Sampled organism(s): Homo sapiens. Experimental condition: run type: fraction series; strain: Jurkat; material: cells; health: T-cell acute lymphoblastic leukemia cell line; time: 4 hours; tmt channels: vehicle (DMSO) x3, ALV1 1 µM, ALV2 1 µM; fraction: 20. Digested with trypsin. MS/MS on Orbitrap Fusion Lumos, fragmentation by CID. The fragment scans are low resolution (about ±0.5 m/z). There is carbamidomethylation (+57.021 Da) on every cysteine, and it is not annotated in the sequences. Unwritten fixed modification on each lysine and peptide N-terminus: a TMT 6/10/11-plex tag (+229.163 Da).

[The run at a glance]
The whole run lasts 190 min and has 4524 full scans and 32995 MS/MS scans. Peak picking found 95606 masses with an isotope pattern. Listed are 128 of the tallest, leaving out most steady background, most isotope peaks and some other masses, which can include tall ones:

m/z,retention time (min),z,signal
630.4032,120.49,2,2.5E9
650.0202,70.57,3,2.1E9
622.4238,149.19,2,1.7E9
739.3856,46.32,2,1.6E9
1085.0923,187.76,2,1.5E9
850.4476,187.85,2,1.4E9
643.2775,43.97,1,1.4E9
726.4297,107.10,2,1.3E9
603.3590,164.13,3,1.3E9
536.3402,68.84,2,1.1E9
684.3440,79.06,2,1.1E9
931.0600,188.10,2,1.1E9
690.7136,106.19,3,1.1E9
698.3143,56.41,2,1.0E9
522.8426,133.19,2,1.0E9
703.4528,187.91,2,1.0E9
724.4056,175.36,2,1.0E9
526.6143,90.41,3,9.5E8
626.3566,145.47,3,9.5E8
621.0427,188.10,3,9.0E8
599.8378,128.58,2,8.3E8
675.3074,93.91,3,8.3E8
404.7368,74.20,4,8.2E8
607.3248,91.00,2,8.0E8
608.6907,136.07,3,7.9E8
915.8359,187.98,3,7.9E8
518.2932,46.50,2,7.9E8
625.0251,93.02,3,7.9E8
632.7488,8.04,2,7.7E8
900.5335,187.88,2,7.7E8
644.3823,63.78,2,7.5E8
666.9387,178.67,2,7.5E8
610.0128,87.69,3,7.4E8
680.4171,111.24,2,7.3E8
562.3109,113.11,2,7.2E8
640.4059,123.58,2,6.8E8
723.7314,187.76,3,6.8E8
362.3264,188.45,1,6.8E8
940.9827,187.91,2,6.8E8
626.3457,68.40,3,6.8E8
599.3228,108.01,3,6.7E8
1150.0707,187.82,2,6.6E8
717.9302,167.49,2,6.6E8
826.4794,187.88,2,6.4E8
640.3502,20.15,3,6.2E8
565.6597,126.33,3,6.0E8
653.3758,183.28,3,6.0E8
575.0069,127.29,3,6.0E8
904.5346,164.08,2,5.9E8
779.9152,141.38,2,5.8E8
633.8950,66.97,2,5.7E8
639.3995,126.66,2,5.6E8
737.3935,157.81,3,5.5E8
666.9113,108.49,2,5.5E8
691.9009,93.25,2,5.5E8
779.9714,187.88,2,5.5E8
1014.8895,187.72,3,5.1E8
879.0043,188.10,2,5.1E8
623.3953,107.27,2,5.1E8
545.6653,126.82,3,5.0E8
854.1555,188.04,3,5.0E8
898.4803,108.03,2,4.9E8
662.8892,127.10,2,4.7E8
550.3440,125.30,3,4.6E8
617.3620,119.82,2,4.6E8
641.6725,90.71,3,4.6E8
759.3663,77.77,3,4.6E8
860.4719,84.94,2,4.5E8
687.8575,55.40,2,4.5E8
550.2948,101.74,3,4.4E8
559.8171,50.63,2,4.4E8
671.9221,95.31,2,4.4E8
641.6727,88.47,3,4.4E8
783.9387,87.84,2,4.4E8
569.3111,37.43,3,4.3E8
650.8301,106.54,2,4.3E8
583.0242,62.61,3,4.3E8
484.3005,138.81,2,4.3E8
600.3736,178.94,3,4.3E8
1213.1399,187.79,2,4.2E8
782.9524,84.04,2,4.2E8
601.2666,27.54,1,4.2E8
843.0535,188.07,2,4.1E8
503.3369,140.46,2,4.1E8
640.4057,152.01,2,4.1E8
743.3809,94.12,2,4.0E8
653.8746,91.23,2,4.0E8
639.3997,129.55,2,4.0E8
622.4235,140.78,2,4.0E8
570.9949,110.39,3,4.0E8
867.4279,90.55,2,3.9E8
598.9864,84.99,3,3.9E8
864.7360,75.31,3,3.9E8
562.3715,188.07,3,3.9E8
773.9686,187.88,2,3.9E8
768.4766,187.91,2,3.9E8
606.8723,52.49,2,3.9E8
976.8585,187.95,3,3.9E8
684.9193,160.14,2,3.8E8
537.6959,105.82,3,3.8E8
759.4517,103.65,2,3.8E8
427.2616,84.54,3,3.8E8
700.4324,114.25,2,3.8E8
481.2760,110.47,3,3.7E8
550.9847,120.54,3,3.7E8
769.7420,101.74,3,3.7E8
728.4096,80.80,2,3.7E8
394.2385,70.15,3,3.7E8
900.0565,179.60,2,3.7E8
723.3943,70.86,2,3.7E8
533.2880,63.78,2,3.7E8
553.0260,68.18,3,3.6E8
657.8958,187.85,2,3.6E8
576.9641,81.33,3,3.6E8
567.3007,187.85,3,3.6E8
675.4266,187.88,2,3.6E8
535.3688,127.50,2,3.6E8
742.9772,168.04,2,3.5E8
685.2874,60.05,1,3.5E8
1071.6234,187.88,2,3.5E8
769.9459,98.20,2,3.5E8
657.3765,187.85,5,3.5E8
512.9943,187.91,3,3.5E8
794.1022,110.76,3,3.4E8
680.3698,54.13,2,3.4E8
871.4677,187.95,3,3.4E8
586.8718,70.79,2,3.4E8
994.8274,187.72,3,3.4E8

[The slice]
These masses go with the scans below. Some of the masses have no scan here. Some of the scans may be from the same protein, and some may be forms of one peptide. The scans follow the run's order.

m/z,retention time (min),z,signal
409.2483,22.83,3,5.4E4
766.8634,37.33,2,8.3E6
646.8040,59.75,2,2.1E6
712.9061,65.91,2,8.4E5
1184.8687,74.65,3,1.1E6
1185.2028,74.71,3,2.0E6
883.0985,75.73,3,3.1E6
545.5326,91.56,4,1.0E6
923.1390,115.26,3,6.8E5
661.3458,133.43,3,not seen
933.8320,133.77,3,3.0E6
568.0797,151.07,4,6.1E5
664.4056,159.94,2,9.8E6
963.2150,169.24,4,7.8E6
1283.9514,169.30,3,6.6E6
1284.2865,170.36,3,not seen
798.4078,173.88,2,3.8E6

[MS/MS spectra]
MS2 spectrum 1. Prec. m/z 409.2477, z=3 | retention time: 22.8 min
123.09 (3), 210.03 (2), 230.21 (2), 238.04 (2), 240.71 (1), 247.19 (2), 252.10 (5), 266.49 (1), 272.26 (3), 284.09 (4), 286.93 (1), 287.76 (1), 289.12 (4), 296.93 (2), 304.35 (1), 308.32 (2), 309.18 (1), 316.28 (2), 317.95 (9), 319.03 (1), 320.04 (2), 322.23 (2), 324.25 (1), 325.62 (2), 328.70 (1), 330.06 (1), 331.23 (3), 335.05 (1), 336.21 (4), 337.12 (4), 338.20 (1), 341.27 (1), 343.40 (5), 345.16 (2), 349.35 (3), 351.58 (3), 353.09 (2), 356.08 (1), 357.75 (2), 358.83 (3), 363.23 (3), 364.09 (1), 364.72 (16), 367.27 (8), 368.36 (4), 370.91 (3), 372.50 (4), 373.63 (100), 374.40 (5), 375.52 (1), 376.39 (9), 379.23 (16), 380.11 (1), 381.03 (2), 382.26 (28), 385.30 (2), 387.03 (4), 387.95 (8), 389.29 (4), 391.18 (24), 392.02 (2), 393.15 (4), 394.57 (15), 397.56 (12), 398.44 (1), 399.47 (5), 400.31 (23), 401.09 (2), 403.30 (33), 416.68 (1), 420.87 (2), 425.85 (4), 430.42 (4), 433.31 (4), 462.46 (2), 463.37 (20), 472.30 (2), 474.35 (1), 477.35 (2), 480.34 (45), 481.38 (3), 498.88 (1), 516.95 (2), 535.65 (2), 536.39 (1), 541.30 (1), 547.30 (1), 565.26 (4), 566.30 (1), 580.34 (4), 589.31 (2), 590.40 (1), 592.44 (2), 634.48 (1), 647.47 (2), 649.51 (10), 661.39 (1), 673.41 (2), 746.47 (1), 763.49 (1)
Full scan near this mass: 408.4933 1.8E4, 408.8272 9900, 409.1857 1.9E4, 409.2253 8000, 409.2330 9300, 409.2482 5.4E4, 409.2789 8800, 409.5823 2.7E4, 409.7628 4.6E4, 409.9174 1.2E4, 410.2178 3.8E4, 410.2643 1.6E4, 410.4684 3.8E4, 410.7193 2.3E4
Interpreted peaks:
* 317.95 = b4++
* 364.72 = y5-H2O++
* 367.27 = b1
* 373.63 = y5++
* 376.39 = y1
* 382.26 = b5++
* 403.30 = parent-H2O+++
* 425.85 = b6++
* 430.42 = y6++
* 463.37 = y2
* 480.34 = b2
* 481.38 = b2 M+1
* 592.44 = y3
* 649.51 = y4
Rank 1: HLPGESK
Confidence: 0.98
From: Retinoblastoma-associated protein (RB1, P06400)

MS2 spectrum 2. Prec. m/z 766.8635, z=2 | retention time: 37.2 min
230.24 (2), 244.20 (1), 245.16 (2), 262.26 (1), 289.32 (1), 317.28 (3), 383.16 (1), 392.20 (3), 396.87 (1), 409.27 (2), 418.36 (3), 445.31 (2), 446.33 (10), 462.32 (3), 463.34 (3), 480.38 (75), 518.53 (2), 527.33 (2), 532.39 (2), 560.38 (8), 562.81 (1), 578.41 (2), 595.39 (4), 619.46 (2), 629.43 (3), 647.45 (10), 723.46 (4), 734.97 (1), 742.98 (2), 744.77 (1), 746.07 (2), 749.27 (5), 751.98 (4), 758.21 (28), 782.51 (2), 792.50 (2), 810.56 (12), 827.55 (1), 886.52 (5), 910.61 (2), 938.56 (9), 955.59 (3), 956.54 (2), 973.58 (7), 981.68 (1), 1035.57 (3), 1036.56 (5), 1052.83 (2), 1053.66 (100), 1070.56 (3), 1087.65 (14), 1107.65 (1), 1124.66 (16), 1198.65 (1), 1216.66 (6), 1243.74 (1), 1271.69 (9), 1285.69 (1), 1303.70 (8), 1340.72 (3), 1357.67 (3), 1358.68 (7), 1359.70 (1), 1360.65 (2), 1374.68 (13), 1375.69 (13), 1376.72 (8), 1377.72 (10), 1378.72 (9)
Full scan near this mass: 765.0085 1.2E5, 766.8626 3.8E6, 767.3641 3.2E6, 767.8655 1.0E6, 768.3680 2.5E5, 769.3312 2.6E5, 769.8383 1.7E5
Interpreted peaks:
* 245.16 = y2-NH3
* 262.26 = y2
* 289.32 = a1
* 317.28 = b1
* 418.36 = a2
* 446.33 = b2
* 462.32 = y4-H2O
* 480.38 = y4
* 532.39 = a3
* 560.38 = b3
* 595.39 = y5
* 619.46 = a4
* 629.43 = b4-H2O
* 647.45 = b4
* 723.46 = y6
* 758.21 = parent-H2O++
* 782.51 = a5
* 792.50 = b5-H2O
* 810.56 = b5
* 886.52 = y7
* 938.56 = b6
* 955.59 = y8-H2O
* 973.58 = y8
* 1035.57 = b7-H2O
* 1036.56 = b7-NH3
* 1053.66 = b7
* 1070.56 = y9-NH3
* 1087.65 = y9
* 1124.66 = b8
* 1198.65 = y10-H2O
* 1216.66 = y10
* 1271.69 = b9
* 1340.72 = b10-H2O
* 1358.68 = b10
* 1359.70 = b10 M+1
Rank 1: SENSYQDAFSR
Confidence: 0.99
From: Histone-lysine N-methyltransferase SETD1A (SETD1A, O15047)

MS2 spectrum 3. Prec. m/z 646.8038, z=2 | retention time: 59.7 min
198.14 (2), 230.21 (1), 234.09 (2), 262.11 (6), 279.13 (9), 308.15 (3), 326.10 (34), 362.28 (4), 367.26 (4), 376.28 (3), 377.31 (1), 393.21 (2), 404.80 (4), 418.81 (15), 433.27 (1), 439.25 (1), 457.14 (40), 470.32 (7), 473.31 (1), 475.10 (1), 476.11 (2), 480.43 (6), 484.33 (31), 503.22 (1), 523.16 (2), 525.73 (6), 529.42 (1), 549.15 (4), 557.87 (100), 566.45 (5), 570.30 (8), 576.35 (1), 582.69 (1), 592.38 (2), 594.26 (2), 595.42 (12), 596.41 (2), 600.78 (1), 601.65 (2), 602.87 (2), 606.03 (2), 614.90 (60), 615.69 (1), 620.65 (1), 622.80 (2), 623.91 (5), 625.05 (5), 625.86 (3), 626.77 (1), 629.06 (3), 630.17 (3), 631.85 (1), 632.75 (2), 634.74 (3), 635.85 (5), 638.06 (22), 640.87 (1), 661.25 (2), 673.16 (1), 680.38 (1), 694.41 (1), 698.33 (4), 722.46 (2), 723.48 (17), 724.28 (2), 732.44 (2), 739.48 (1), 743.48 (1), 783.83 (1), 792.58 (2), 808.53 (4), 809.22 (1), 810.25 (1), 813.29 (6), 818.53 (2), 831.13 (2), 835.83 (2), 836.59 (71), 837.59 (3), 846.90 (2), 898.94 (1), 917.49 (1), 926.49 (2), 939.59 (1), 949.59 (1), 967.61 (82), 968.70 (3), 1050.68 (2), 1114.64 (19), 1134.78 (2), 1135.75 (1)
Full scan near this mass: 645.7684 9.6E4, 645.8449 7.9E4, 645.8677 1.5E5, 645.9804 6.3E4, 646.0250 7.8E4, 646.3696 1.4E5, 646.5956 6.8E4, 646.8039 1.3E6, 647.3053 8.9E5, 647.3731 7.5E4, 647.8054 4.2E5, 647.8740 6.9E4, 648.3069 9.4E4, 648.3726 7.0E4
Interpreted peaks:
* 308.15 = y2-H2O
* 326.10 = y2
* 367.26 = b1
* 418.81 = b5++
* 457.14 = y3
* 480.43 = b2
* 484.33 = b6++
* 557.87 = b7++
* 570.30 = y4
* 595.42 = b3
* 596.41 = b3 M+1
* 638.06 = parent-H2O++
* 698.33 = y5
* 723.48 = b4
* 808.53 = a5
* 813.29 = y6
* 836.59 = b5
* 837.59 = b5 M+1
* 926.49 = y7
* 967.61 = b6
* 968.70 = b6 M+1
* 1114.64 = b7
Rank 1: HLDQIMM(+15.99)C
Confidence: 0.99
From: Retinoblastoma-associated protein (RB1, P06400)

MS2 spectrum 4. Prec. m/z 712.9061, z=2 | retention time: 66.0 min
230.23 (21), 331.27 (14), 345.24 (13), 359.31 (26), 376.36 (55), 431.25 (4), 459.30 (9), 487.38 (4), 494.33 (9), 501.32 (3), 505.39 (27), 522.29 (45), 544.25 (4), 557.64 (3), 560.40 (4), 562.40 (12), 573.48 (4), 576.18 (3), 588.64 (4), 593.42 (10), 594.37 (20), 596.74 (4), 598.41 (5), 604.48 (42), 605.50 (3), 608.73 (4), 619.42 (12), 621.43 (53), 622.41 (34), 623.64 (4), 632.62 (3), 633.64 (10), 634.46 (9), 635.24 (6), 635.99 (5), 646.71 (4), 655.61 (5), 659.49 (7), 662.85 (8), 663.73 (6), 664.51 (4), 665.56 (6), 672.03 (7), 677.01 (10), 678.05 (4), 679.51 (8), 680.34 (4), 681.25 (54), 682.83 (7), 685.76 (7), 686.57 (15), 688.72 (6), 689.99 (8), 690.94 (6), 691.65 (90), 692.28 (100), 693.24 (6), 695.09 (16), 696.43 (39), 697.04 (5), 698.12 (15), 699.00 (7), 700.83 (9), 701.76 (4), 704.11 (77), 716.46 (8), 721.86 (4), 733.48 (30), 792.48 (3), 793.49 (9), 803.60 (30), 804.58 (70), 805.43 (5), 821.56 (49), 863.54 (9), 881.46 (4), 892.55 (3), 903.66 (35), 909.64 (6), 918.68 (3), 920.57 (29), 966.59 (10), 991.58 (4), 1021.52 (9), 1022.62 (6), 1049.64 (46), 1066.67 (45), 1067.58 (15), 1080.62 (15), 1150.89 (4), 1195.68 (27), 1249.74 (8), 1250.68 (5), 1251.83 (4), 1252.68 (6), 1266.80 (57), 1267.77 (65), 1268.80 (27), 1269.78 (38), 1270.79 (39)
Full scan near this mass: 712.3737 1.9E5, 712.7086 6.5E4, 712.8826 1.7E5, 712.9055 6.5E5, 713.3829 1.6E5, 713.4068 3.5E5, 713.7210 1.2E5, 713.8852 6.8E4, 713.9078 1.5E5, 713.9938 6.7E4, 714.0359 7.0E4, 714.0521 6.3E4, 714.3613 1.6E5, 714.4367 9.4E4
Interpreted peaks:
* 331.27 = a1
* 359.31 = b1
* 376.36 = y1
* 487.38 = y2-H2O
* 494.33 = a2
* 505.39 = y2
* 522.29 = b2
* 593.42 = a3
* 604.48 = y3
* 605.50 = y3 M+1
* 621.43 = b3
* 704.11 = parent-H2O++
* 716.46 = y4-NH3
* 733.48 = y4
* 793.49 = a5
* 804.58 = y5
* 805.43 = y5 M+1
* 821.56 = b5
* 892.55 = a6
* 903.66 = y6
* 920.57 = b6
* 1049.64 = b7
* 1066.67 = y7
* 1067.58 = y7 M+1
Rank 1: EYVAEVEK
Confidence: 0.99
From: Hematopoietic lineage cell-specific protein (HCLS1, P14317)

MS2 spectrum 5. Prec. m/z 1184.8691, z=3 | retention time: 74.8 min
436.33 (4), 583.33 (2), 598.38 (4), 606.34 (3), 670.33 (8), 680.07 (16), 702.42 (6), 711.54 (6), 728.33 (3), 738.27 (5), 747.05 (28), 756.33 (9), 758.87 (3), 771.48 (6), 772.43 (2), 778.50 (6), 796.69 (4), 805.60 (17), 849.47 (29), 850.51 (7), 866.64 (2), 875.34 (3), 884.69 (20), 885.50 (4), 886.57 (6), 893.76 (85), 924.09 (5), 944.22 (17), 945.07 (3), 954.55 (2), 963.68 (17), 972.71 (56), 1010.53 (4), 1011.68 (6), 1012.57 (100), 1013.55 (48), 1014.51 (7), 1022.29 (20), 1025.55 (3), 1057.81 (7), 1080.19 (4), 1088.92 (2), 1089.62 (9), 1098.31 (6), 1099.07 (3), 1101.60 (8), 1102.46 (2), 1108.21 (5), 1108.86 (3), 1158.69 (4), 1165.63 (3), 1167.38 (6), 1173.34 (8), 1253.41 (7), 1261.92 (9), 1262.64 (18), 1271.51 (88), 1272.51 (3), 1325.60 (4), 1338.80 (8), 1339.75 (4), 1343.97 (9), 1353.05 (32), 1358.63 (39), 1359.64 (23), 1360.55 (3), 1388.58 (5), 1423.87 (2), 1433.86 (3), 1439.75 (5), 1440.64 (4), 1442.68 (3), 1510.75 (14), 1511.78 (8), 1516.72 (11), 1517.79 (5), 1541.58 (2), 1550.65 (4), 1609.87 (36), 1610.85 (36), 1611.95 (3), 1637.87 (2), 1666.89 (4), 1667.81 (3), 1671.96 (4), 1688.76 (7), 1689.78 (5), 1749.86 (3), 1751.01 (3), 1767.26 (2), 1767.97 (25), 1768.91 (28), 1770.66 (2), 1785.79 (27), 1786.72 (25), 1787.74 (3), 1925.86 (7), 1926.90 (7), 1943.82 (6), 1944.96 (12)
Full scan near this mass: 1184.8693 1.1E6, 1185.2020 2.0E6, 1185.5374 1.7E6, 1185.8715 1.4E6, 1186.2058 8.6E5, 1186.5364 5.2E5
Interpreted peaks:
* 436.33 = y4
* 583.33 = y5
* 606.34 = b4
* 670.33 = y6
* 680.07 = y12++
* 758.87 = y14++
* 771.48 = y7
* 772.43 = y7 M+1
* 778.50 = b6
* 805.60 = b15++
* 849.47 = b7
* 850.51 = b7 M+1
* 884.69 = b17++
* 886.57 = y8
* 893.76 = y17++
* 944.22 = y18++
* 963.68 = y19-H2O++
* 972.71 = y19++
* 1012.57 = b8
* 1013.55 = b8 M+1
* 1022.29 = y20++
* 1101.60 = y10
* 1102.46 = y10 M+1
* 1108.21 = y22++
* 1158.69 = y23++
* 1271.51 = y26++
* 1338.80 = b12
* 1339.75 = b12 M+1
* 1343.97 = y27-H2O++ or y27-NH3++
* 1353.05 = y27++
* 1358.63 = y12
* 1359.64 = y12 M+1
* 1423.87 = y29++
* 1439.75 = b13
* 1440.64 = b13 M+1
* 1510.75 = b14
* 1511.78 = b14 M+1
* 1516.72 = y14
* 1517.79 = y14 M+1
* 1609.87 = b15
* 1610.85 = b15 M+1
* 1666.89 = b16
* 1667.81 = b16 M+1
* 1688.76 = y16
* 1767.97 = b17
* 1768.91 = b17 M+1
* 1785.79 = y17
* 1786.72 = y17 M+1
* 1925.86 = y19-H2O
* 1926.90 = y19-H2O M+1
* 1943.82 = y19
Rank 1: SSSDTAAYPAGTTAVGTPGN(+0.98)GTPCSQDTSFSSSR
Confidence: 0.95
From: Histone-lysine N-methyltransferase SETD1A (SETD1A, O15047)

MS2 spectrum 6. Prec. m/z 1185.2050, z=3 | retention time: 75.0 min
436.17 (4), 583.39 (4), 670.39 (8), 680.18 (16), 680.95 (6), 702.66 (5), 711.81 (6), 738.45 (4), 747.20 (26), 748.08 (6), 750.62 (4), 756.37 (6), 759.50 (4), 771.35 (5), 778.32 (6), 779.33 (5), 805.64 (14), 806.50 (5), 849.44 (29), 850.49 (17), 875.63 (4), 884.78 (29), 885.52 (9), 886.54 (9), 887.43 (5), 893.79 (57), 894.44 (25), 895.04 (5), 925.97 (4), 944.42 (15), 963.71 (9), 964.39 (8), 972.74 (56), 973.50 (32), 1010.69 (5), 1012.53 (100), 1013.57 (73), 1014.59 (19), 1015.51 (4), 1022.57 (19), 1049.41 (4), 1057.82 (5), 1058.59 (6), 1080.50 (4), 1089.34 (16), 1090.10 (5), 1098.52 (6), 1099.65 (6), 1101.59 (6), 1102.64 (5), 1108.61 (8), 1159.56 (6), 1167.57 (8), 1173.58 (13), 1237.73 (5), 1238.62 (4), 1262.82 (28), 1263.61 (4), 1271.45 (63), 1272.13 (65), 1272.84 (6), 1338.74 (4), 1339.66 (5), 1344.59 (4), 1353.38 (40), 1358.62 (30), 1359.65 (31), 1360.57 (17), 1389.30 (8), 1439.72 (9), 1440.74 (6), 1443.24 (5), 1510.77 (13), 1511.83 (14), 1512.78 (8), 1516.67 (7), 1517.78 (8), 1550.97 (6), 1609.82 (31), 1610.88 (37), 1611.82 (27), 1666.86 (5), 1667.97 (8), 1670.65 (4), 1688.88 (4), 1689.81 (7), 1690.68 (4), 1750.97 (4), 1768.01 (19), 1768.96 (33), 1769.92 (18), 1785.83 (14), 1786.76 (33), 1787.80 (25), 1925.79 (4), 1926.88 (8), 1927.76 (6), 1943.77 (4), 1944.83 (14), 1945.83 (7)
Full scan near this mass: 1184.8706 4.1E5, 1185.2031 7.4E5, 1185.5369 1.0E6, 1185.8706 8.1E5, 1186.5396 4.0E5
Interpreted peaks:
* 436.17 = y4
* 583.39 = y5
* 670.39 = y6
* 680.18 = y12++
* 771.35 = y7
* 778.32 = b6
* 805.64 = b15++
* 849.44 = b7
* 850.49 = b7 M+1
* 875.63 = b17-H2O++
* 884.78 = b17++
* 893.79 = y17++
* 972.74 = y19++
* 1012.53 = b8
* 1013.57 = b8 M+1
* 1089.34 = b22-H2O++
* 1101.59 = y10
* 1237.73 = b11
* 1238.62 = b11 M+1
* 1271.45 = y26++
* 1338.74 = b12
* 1358.62 = y12
* 1359.65 = y12 M+1
* 1439.72 = b13
* 1440.74 = b13 M+1
* 1510.77 = b14
* 1511.83 = b14 M+1
* 1516.67 = y14
* 1609.82 = b15
* 1610.88 = b15 M+1
* 1666.86 = b16
* 1670.65 = y16-H2O
* 1689.81 = b33++
* 1768.01 = b17
* 1785.83 = y17
* 1943.77 = y19
Rank 1: SSSDTAAYPAGTTAVGTPGN(+0.98)GTPCSQDTSFSSSR selected as M+1
Confidence: 0.80
Alternative assignments: SSSDTAAYPAGTTAVGTPGNGTPCSQ(+0.98)DTSFSSSR selected as M+1 (confidence 0.10)
From: Histone-lysine N-methyltransferase SETD1A (SETD1A, O15047)

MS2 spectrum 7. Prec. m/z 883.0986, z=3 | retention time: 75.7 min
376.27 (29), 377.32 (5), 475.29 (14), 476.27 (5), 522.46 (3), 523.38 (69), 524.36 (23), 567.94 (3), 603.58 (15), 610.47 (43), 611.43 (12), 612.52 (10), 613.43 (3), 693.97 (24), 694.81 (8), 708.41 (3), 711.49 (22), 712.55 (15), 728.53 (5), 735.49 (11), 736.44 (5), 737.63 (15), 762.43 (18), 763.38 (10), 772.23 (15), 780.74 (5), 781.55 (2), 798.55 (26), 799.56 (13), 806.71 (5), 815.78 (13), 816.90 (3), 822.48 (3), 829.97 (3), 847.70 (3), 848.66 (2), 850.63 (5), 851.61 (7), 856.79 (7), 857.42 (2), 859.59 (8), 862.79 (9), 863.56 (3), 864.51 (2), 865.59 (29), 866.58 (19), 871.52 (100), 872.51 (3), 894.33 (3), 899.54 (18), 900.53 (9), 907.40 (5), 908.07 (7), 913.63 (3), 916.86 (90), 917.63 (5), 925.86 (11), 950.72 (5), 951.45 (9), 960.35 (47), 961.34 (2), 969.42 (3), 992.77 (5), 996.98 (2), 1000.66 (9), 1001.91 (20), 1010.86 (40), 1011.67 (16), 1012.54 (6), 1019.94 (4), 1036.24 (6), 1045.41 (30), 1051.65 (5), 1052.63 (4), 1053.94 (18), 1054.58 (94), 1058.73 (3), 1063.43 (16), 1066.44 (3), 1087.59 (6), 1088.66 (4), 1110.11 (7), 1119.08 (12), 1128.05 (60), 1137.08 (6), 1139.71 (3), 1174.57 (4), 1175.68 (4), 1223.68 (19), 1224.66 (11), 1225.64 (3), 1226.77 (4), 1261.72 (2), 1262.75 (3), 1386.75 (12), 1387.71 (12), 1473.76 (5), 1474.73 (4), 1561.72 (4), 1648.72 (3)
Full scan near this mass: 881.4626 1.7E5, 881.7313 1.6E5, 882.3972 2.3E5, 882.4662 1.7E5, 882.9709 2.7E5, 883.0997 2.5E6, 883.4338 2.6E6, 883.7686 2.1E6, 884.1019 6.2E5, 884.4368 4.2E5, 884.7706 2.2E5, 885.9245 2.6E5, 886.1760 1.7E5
Interpreted peaks:
* 376.27 = y1
* 377.32 = y1 M+1
* 475.29 = b3
* 476.27 = b3 M+1
* 523.38 = y2
* 524.36 = y2 M+1
* 603.58 = b10-H2O++
* 610.47 = y3
* 611.43 = y3 M+1
* 693.97 = b11++
* 711.49 = y4
* 735.49 = b5
* 736.44 = b5 M+1
* 737.63 = b12++
* 798.55 = y5
* 799.56 = y5 M+1
* 822.48 = b6
* 899.54 = y6
* 900.53 = y6 M+1
* 913.63 = y15++
* 925.86 = b16++
* 960.35 = b17-H2O++
* 1000.66 = y7
* 1010.86 = b18-H2O++
* 1053.94 = b19-H2O++
* 1063.43 = b19++
* 1223.68 = b10
* 1224.66 = b10 M+1
* 1261.72 = y10
* 1386.75 = b11
* 1387.71 = b11 M+1
* 1473.76 = b12
* 1474.73 = b12 M+1
Rank 1: GSTPYSQDSAYSSSTTSTSFK
Confidence: 0.99
From: Histone-lysine N-methyltransferase SETD1A (SETD1A, O15047)

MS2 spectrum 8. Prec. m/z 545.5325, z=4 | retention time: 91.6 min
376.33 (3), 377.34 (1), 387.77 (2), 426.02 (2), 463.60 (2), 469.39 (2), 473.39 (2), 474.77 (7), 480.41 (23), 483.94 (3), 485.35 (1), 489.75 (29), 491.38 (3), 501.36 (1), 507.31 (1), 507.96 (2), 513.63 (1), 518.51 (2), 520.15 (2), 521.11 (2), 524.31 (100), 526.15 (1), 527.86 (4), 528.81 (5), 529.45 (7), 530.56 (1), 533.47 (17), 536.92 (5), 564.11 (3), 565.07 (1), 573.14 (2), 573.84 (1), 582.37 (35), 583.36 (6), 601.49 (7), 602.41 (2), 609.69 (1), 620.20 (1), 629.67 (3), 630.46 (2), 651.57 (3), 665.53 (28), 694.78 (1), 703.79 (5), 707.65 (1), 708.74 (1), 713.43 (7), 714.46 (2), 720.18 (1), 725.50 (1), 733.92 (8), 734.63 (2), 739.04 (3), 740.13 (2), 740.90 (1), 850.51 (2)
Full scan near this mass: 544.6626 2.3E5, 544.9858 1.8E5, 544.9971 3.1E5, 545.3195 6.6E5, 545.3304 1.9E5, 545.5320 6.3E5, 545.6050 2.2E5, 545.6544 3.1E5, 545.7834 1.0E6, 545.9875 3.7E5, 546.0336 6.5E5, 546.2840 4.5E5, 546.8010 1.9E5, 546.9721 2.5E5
Interpreted peaks:
* 473.39 = a2
* 489.75 = y7++ or b10+++
* 533.47 = b11+++
* 582.37 = y4
* 583.36 = y4 M+1
* 601.49 = b8++
* 665.53 = b9++
* 713.43 = y5
* 714.46 = y5 M+1
* 733.92 = b10++
Rank 1: DRPINFTQQHMPYFR
Confidence: 0.99
From: Sentrin-specific protease 1 (SENP1, Q9P0U3)

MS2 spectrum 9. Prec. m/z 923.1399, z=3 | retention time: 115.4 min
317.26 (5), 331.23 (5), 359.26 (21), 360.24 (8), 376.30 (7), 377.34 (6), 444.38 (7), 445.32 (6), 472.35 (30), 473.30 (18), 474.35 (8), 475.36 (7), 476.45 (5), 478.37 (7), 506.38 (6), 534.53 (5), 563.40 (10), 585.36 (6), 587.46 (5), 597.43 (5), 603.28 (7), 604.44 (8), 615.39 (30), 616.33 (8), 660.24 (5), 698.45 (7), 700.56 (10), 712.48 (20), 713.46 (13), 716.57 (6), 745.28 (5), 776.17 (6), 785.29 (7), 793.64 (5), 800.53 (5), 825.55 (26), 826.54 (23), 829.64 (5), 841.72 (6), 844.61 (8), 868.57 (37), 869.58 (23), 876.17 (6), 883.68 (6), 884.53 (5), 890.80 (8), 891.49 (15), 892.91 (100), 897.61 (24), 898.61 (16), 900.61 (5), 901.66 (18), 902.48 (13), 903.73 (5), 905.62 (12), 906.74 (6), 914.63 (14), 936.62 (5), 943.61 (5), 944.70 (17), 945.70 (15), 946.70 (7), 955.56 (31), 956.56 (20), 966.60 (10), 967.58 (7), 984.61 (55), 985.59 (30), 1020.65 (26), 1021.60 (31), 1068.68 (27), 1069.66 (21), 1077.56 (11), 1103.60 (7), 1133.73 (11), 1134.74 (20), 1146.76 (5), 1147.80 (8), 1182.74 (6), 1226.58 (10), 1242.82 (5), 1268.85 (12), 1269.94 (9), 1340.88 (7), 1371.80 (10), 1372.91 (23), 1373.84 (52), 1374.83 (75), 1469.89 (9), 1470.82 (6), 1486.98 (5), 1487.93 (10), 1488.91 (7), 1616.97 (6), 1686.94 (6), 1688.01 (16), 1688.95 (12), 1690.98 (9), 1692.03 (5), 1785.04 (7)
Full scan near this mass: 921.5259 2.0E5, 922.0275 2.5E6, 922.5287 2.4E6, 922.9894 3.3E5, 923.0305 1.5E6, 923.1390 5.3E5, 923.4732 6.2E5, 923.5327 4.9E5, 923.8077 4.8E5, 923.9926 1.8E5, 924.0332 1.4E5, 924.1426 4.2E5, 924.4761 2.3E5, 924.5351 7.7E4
Interpreted peaks:
* 317.26 = b1
* 472.35 = y13-H2O+++ or y13-NH3+++
* 563.40 = y5
* 587.46 = a5
* 597.43 = b5-H2O
* 615.39 = b5
* 616.33 = b5 M+1
* 700.56 = y6
* 712.48 = b6
* 716.57 = y13++
* 868.57 = y8
* 892.91 = y17++
* 897.61 = b8
* 898.61 = b8 M+1
* 955.56 = y9
* 956.56 = y9 M+1
* 966.60 = b9-H2O
* 984.61 = b9
* 985.59 = b9 M+1
* 1068.68 = y10
* 1069.66 = y10 M+1
* 1226.58 = y25++
* 1268.85 = y12
* 1269.94 = y12 M+1
* 1686.94 = y16
Rank 1: SPGGSPGQSPPTGYSILSPAHFSGPR
Confidence: 0.99
From: Headcase protein homolog (HECA, Q9UBI9)

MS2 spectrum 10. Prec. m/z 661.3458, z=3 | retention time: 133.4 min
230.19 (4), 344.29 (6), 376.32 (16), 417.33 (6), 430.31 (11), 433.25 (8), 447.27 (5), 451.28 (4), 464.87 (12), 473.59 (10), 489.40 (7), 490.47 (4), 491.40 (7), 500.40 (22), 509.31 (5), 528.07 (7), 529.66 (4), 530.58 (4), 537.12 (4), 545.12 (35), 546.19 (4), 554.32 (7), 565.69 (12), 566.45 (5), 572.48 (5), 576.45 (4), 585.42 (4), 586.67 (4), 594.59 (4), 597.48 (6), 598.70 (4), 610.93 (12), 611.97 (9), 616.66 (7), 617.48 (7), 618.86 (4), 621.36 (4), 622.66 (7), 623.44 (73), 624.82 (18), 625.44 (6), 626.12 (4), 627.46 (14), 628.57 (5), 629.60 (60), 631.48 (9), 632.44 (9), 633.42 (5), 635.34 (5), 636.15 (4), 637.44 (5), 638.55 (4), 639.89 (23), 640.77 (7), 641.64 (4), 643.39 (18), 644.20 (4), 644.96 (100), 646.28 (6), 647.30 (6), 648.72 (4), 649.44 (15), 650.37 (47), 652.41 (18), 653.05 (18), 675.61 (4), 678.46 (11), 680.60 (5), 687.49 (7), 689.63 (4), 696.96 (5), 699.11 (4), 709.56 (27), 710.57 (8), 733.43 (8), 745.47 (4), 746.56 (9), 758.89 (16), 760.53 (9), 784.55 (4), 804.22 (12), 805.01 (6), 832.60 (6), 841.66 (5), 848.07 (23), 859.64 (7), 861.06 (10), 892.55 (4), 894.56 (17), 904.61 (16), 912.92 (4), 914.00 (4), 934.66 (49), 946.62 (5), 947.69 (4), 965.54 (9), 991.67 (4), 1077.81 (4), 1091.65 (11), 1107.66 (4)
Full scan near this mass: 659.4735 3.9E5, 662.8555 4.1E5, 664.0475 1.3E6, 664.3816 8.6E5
Interpreted peaks:
* 417.33 = y3
* 500.40 = b8-H2O++
* 545.12 = b9++
* 624.82 = b10++
* 646.28 = b4
* 760.53 = b5
* 848.07 = b14++
* 859.64 = b6
* 894.56 = y7
* 904.61 = b15++
* 946.62 = b7
* 965.54 = y8
Rank 1: IFVGNVSAACTSQ(+0.98)ELR
Confidence: 0.90
From: RNA-binding protein 14 (RBM14, Q96PK6)

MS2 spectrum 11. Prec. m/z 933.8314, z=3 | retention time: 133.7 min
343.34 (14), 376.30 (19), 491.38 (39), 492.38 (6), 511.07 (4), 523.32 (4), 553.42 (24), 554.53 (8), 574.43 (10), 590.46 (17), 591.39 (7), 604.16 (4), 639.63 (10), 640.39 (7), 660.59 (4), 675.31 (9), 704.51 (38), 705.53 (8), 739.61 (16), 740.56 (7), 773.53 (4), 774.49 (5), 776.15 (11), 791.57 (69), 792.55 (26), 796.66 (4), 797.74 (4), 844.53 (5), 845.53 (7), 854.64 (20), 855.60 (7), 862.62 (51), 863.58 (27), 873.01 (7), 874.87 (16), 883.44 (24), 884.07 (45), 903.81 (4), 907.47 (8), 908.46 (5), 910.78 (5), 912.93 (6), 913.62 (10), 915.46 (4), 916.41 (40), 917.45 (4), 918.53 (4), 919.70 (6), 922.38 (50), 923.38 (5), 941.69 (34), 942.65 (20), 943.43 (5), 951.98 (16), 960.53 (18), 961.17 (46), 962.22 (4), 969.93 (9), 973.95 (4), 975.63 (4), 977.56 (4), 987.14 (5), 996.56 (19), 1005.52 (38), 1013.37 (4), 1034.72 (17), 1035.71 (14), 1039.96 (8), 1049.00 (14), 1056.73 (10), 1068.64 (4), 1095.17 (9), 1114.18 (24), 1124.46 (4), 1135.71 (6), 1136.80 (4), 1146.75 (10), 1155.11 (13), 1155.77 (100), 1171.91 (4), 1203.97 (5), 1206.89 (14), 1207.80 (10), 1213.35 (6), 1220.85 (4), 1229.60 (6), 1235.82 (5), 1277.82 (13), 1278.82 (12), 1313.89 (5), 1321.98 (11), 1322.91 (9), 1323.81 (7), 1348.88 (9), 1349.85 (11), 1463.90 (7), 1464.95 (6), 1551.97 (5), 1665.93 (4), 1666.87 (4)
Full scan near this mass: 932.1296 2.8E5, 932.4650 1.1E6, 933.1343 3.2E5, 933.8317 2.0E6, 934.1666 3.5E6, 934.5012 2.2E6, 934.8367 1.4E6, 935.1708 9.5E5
Interpreted peaks:
* 343.34 = b1
* 376.30 = y1
* 491.38 = y2
* 492.38 = y2 M+1
* 553.42 = b3
* 554.53 = b3 M+1
* 590.46 = y3
* 591.39 = y3 M+1
* 639.63 = b11++
* 675.31 = b12++
* 704.51 = y4
* 705.53 = y4 M+1
* 739.61 = b5
* 740.56 = b5 M+1
* 773.53 = y5-H2O
* 774.49 = y5-NH3
* 776.15 = b14++
* 791.57 = y5
* 792.55 = y5 M+1
* 797.74 = y14++
* 844.53 = y6-H2O
* 845.53 = y6-NH3
* 854.64 = b6
* 855.60 = b6 M+1
* 862.62 = y6
* 863.58 = y6 M+1
* 883.44 = b16++
* 913.62 = a7
* 941.69 = b7
* 942.65 = b7 M+1
* 960.53 = b18-H2O++
* 969.93 = b18++
* 1005.52 = b19++
* 1034.72 = y8
* 1035.71 = y8 M+1
* 1049.00 = b20++
* 1155.11 = b22++
* 1206.89 = b10
* 1207.80 = b10 M+1
* 1277.82 = b11
* 1278.82 = b11 M+1
* 1348.88 = b12
* 1463.90 = b13
* 1464.95 = b13 M+1
Rank 1: LPISVDSPPAAADSNTTAASNVDK
Confidence: 0.99
From: Girdin (CCDC88A, Q3V6T2)

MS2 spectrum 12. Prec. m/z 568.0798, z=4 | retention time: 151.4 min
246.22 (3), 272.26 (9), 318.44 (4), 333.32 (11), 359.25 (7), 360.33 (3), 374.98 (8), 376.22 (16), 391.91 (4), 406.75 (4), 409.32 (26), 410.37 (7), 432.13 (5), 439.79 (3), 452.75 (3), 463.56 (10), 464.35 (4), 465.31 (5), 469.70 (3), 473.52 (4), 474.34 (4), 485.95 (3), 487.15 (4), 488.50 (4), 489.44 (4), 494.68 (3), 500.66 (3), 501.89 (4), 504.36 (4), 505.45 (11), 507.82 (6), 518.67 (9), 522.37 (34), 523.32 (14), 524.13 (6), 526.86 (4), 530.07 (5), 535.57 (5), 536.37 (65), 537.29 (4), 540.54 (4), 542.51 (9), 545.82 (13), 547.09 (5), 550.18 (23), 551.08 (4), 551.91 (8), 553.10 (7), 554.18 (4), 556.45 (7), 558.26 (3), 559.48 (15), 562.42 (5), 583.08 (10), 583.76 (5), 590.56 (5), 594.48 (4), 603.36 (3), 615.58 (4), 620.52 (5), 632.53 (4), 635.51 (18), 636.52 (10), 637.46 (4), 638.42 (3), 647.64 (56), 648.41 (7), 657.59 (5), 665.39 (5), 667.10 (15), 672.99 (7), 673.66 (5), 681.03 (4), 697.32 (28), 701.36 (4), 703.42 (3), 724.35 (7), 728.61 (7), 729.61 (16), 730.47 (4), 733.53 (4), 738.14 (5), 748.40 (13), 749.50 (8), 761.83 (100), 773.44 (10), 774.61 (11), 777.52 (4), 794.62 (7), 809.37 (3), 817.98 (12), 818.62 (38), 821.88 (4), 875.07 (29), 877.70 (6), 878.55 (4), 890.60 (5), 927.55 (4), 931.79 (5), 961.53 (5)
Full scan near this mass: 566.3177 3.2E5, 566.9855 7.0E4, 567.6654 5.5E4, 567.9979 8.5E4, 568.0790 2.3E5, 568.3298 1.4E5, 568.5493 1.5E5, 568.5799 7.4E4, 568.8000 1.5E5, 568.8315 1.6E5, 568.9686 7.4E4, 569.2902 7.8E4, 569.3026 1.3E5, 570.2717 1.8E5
Interpreted peaks:
* 272.26 = y2
* 409.32 = y3
* 410.37 = y3 M+1
* 518.67 = b5++
* 522.37 = y4
* 523.32 = y4 M+1
* 559.48 = a1
* 583.08 = b6++
* 635.51 = y5
* 647.64 = b7++
* 667.10 = b13+++ or y11++
* 697.32 = b8++
* 748.40 = y6
* 749.50 = y6 M+1
* 761.83 = b9++
* 817.98 = b10++
* 877.70 = y7
* 878.55 = y7 M+1
Rank 1: KYGEVEEVEILLHPR
Confidence: 0.99
From: Histone-lysine N-methyltransferase SETD1A (SETD1A, O15047)

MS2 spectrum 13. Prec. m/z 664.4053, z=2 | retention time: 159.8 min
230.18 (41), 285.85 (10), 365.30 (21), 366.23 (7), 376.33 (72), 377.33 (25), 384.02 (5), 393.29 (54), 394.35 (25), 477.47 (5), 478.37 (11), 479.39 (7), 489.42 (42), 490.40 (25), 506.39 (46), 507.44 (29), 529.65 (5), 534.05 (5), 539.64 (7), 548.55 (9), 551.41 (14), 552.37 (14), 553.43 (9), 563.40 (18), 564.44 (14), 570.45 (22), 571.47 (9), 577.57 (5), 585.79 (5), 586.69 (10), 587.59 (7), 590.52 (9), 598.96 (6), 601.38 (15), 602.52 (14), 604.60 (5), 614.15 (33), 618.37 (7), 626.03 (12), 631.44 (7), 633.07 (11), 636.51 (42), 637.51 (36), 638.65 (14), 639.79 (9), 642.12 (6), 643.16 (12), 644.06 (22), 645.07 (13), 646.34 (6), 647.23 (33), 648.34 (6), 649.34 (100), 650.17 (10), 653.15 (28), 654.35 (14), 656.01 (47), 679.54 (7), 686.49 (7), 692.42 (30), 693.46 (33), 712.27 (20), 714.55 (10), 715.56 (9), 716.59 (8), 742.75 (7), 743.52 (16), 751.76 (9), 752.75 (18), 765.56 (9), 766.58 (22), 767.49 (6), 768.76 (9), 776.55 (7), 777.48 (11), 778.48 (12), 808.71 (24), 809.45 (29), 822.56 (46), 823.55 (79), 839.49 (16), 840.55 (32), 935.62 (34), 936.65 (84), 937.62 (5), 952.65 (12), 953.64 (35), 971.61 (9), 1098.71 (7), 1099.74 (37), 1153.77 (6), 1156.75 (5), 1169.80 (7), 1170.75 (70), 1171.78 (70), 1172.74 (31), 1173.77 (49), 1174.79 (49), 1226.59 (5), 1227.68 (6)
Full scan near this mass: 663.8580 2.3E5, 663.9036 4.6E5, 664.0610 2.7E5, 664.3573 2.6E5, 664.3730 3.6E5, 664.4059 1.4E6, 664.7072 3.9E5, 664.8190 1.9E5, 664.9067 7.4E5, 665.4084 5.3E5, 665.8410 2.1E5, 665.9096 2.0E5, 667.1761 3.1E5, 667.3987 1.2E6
Interpreted peaks:
* 365.30 = a1
* 376.33 = y1
* 377.33 = y1 M+1
* 393.29 = b1
* 478.37 = a2
* 489.42 = y2
* 506.39 = b2
* 563.40 = b3
* 618.37 = y3-H2O
* 636.51 = y3
* 692.42 = b4
* 765.56 = y4
* 822.56 = y5
* 839.49 = b5
* 935.62 = y6
* 952.65 = b6
Rank 1: YLGEFLK
Confidence: 0.99
From: Headcase protein homolog (HECA, Q9UBI9)

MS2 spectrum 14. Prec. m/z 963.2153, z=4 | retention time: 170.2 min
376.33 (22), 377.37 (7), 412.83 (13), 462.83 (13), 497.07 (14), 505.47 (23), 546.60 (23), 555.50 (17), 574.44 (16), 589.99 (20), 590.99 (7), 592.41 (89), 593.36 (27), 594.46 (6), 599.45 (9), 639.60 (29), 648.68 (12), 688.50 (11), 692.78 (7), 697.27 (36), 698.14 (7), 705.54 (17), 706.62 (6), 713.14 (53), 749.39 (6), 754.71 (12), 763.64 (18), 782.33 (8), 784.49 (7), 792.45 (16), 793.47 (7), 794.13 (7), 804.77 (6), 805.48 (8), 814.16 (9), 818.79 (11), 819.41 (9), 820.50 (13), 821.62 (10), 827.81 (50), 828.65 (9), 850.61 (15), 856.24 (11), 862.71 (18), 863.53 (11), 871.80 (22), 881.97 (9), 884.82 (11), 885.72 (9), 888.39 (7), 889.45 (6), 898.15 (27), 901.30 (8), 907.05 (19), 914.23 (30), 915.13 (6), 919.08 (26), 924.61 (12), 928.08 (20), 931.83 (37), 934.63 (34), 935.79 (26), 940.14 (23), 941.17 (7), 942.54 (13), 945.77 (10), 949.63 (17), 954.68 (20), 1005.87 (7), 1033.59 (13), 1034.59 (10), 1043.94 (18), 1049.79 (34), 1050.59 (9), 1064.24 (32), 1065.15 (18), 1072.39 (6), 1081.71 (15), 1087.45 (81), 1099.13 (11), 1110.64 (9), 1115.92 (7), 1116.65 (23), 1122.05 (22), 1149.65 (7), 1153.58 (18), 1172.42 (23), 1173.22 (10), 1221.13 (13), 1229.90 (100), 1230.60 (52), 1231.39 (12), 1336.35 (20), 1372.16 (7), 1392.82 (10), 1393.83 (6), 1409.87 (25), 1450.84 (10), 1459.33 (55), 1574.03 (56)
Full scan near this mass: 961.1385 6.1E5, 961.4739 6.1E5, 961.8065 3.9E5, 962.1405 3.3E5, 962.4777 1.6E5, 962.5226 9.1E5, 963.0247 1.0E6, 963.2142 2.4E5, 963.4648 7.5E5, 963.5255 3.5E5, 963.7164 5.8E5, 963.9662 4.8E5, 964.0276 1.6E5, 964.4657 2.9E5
Interpreted peaks:
* 376.33 = y1
* 377.37 = y1 M+1
* 412.83 = b6++
* 505.47 = y2
* 574.44 = y3-H2O
* 592.41 = y3
* 593.36 = y3 M+1
* 648.68 = b11++ or y9++
* 688.50 = y4-NH3
* 697.27 = y10++
* 705.54 = y4
* 706.62 = y4 M+1
* 713.14 = b12++
* 754.71 = y11++ or b13-H2O++
* 763.64 = b13++
* 820.50 = y5
* 827.81 = b14++
* 856.24 = b15++
* 862.71 = y13++
* 934.63 = y6
* 935.79 = y6 M+1
* 1033.59 = y7
* 1034.59 = y7 M+1
* 1064.24 = b18++
* 1099.13 = y17++
* 1172.42 = b20++
* 1229.90 = b21++
* 1392.82 = y10
* 1393.83 = y10 M+1
Rank 1: SVVGHDVSVSVETQGDDWDTDPDFVNDISEK
Confidence: 0.99
From: Hematopoietic lineage cell-specific protein (HCLS1, P14317)

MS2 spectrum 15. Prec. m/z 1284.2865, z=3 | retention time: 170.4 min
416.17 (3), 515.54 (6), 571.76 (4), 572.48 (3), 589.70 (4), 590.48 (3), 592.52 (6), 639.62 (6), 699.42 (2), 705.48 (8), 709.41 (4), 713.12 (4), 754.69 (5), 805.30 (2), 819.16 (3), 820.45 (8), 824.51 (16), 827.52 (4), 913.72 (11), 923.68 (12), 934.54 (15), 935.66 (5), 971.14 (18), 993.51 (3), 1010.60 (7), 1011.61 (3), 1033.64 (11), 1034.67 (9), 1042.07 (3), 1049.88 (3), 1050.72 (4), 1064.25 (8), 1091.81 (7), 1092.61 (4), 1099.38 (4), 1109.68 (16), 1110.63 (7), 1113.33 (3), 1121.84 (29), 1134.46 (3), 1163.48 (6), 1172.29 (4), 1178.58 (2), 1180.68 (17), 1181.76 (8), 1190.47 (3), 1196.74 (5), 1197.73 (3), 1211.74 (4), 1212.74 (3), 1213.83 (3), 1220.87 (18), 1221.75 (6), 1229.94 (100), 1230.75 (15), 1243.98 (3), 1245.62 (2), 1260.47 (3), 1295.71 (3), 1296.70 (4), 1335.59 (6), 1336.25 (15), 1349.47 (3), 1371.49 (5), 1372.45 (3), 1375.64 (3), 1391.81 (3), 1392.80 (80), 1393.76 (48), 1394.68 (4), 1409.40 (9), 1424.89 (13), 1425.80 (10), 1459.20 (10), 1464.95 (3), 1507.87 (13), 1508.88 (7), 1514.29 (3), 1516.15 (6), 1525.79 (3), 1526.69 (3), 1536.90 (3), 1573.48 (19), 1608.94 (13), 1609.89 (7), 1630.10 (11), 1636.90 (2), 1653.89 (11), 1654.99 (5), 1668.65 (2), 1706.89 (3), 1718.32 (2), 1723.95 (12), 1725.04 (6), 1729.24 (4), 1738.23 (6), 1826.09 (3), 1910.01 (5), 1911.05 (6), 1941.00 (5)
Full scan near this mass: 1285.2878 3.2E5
Relative to scan 14, this peptide measures about 1.01 Da heavier. The peaks in common include that scan's b14++, b18++, b20++, b21++, y3, y4 and y5.
Interpreted peaks:
* 515.54 = b3
* 572.48 = b4
* 592.52 = y3
* 705.48 = y4
* 709.41 = b5
* 820.45 = y5
* 824.51 = b6
* 827.52 = b14++
* 913.72 = b16++
* 923.68 = b7
* 971.14 = b17++
* 1010.60 = b8
* 1011.61 = b8 M+1
* 1064.25 = b18++
* 1109.68 = b9
* 1110.63 = b9 M+1
* 1121.84 = b19++
* 1172.29 = b20++
* 1196.74 = b10
* 1197.73 = b10 M+1
* 1220.87 = b21-H2O++
* 1229.94 = b21++
* 1295.71 = b11
* 1296.70 = y9
* 1393.76 = y10
* 1394.68 = y10 M+1
* 1409.40 = b24++
* 1424.89 = b12
* 1425.80 = b12 M+1
* 1464.95 = y24++
* 1514.29 = y25++
* 1525.79 = b13
* 1526.69 = b13 M+1
* 1630.10 = b28++
* 1636.90 = b14-NH3
* 1653.89 = b14
* 1654.99 = b14 M+1
* 1706.89 = y13-H2O
* 1718.32 = y29++
* 1826.09 = b16
* 1941.00 = b17
Rank 1: SVVGHDVSVSVETQGDDWDTDPDFVN(+0.98)DISEK
Confidence: 0.60
Alternative assignments: SVVGHDVSVSVETQGDDWDTDPDFVNDISEK selected as M+1 (confidence 0.20); SVVGHDVSVSVETQ(+0.98)GDDWDTDPDFVNDISEK (confidence 0.05)
From: Hematopoietic lineage cell-specific protein (HCLS1, P14317)

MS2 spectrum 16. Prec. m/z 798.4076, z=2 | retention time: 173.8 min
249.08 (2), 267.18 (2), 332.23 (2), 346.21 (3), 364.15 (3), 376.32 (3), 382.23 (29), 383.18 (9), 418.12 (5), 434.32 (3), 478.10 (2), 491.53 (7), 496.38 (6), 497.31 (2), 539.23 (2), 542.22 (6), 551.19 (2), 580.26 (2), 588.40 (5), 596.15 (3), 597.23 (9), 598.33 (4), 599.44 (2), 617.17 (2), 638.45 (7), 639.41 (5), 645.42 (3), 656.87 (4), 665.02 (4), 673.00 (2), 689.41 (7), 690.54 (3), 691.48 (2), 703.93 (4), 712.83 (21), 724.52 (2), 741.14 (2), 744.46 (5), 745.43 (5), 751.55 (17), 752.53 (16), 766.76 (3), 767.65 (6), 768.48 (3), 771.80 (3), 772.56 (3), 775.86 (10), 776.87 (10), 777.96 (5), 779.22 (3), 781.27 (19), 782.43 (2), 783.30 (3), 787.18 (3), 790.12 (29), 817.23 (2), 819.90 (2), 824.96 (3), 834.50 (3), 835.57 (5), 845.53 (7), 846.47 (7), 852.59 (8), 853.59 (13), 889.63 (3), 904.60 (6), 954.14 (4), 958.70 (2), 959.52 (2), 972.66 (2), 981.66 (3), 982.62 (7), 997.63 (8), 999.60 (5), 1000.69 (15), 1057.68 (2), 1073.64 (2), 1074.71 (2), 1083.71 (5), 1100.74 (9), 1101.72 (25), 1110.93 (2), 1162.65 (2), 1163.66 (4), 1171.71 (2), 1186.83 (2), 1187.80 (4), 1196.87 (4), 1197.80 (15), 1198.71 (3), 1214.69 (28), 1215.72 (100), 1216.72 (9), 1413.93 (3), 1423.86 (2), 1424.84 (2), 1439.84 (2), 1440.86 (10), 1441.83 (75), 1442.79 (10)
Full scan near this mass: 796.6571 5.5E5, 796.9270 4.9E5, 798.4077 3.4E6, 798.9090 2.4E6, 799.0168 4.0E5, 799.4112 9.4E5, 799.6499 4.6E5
Interpreted peaks:
* 382.23 = y3
* 383.18 = y3 M+1
* 434.32 = b2
* 496.38 = y4
* 497.31 = y4 M+1
* 597.23 = y5
* 598.33 = y5 M+1
* 638.45 = b4
* 744.46 = y6
* 751.55 = b5
* 834.50 = b6-H2O
* 845.53 = y7
* 852.59 = b6
* 958.70 = y8
* 959.52 = y8 M+1
* 981.66 = b7-H2O
* 999.60 = b7
* 1100.74 = b8
* 1197.80 = b9-NH3
* 1198.71 = b9-NH3 M+1
* 1214.69 = b9
* 1423.86 = b11-NH3
* 1424.84 = b11-NH3 M+1
* 1440.86 = b11
Rank 1: GFGFITFTNPEH
Confidence: 0.99
From: RNA-binding protein 3 (RBM3, P98179)

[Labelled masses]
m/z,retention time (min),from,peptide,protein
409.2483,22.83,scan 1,HLPGESK,RB1
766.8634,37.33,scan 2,SENSYQDAFSR,SETD1A
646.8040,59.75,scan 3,HLDQIMM(+15.99)C,RB1
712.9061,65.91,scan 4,EYVAEVEK,HCLS1
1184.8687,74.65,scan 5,SSSDTAAYPAGTTAVGTPGN(+0.98)GTPCSQDTSFSSSR,SETD1A
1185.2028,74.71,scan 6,SSSDTAAYPAGTTAVGTPGN(+0.98)GTPCSQDTSFSSSR selected as M+1 (uncertain),SETD1A
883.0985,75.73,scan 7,GSTPYSQDSAYSSSTTSTSFK,SETD1A
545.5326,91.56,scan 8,DRPINFTQQHMPYFR,SENP1
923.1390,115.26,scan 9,SPGGSPGQSPPTGYSILSPAHFSGPR,HECA
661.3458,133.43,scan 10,IFVGNVSAACTSQ(+0.98)ELR,RBM14
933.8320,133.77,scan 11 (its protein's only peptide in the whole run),LPISVDSPPAAADSNTTAASNVDK,CCDC88A (rests on one peptide)
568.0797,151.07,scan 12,KYGEVEEVEILLHPR,SETD1A
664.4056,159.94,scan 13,YLGEFLK,HECA
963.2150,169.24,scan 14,SVVGHDVSVSVETQGDDWDTDPDFVNDISEK,HCLS1
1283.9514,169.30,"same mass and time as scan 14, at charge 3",SVVGHDVSVSVETQGDDWDTDPDFVNDISEK,HCLS1
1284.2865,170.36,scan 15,SVVGHDVSVSVETQGDDWDTDPDFVN(+0.98)DISEK (uncertain),HCLS1
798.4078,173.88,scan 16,GFGFITFTNPEH,RBM3

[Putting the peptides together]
- Scans 1 and 3: 2 peptides of Retinoblastoma-associated protein (RB1, P06400). These scans cover residues 699-706 and 890-896 of its 928 residues.
- Scans 2, 5, 6, 7 and 12: 4 peptides of Histone-lysine N-methyltransferase SETD1A (SETD1A, O15047). These scans cover residues 116-130, 220-253, 277-297 and 301-311 of its 1707 residues.
- Scans 4, 14 and 15: 2 peptides of Hematopoietic lineage cell-specific protein (HCLS1, P14317). These scans cover residues 4-34 and 102-109 of its 486 residues.
- Scans 9 and 13: 2 peptides of Headcase protein homolog (HECA, Q9UBI9). These scans cover residues 264-289 and 293-299 of its 543 residues.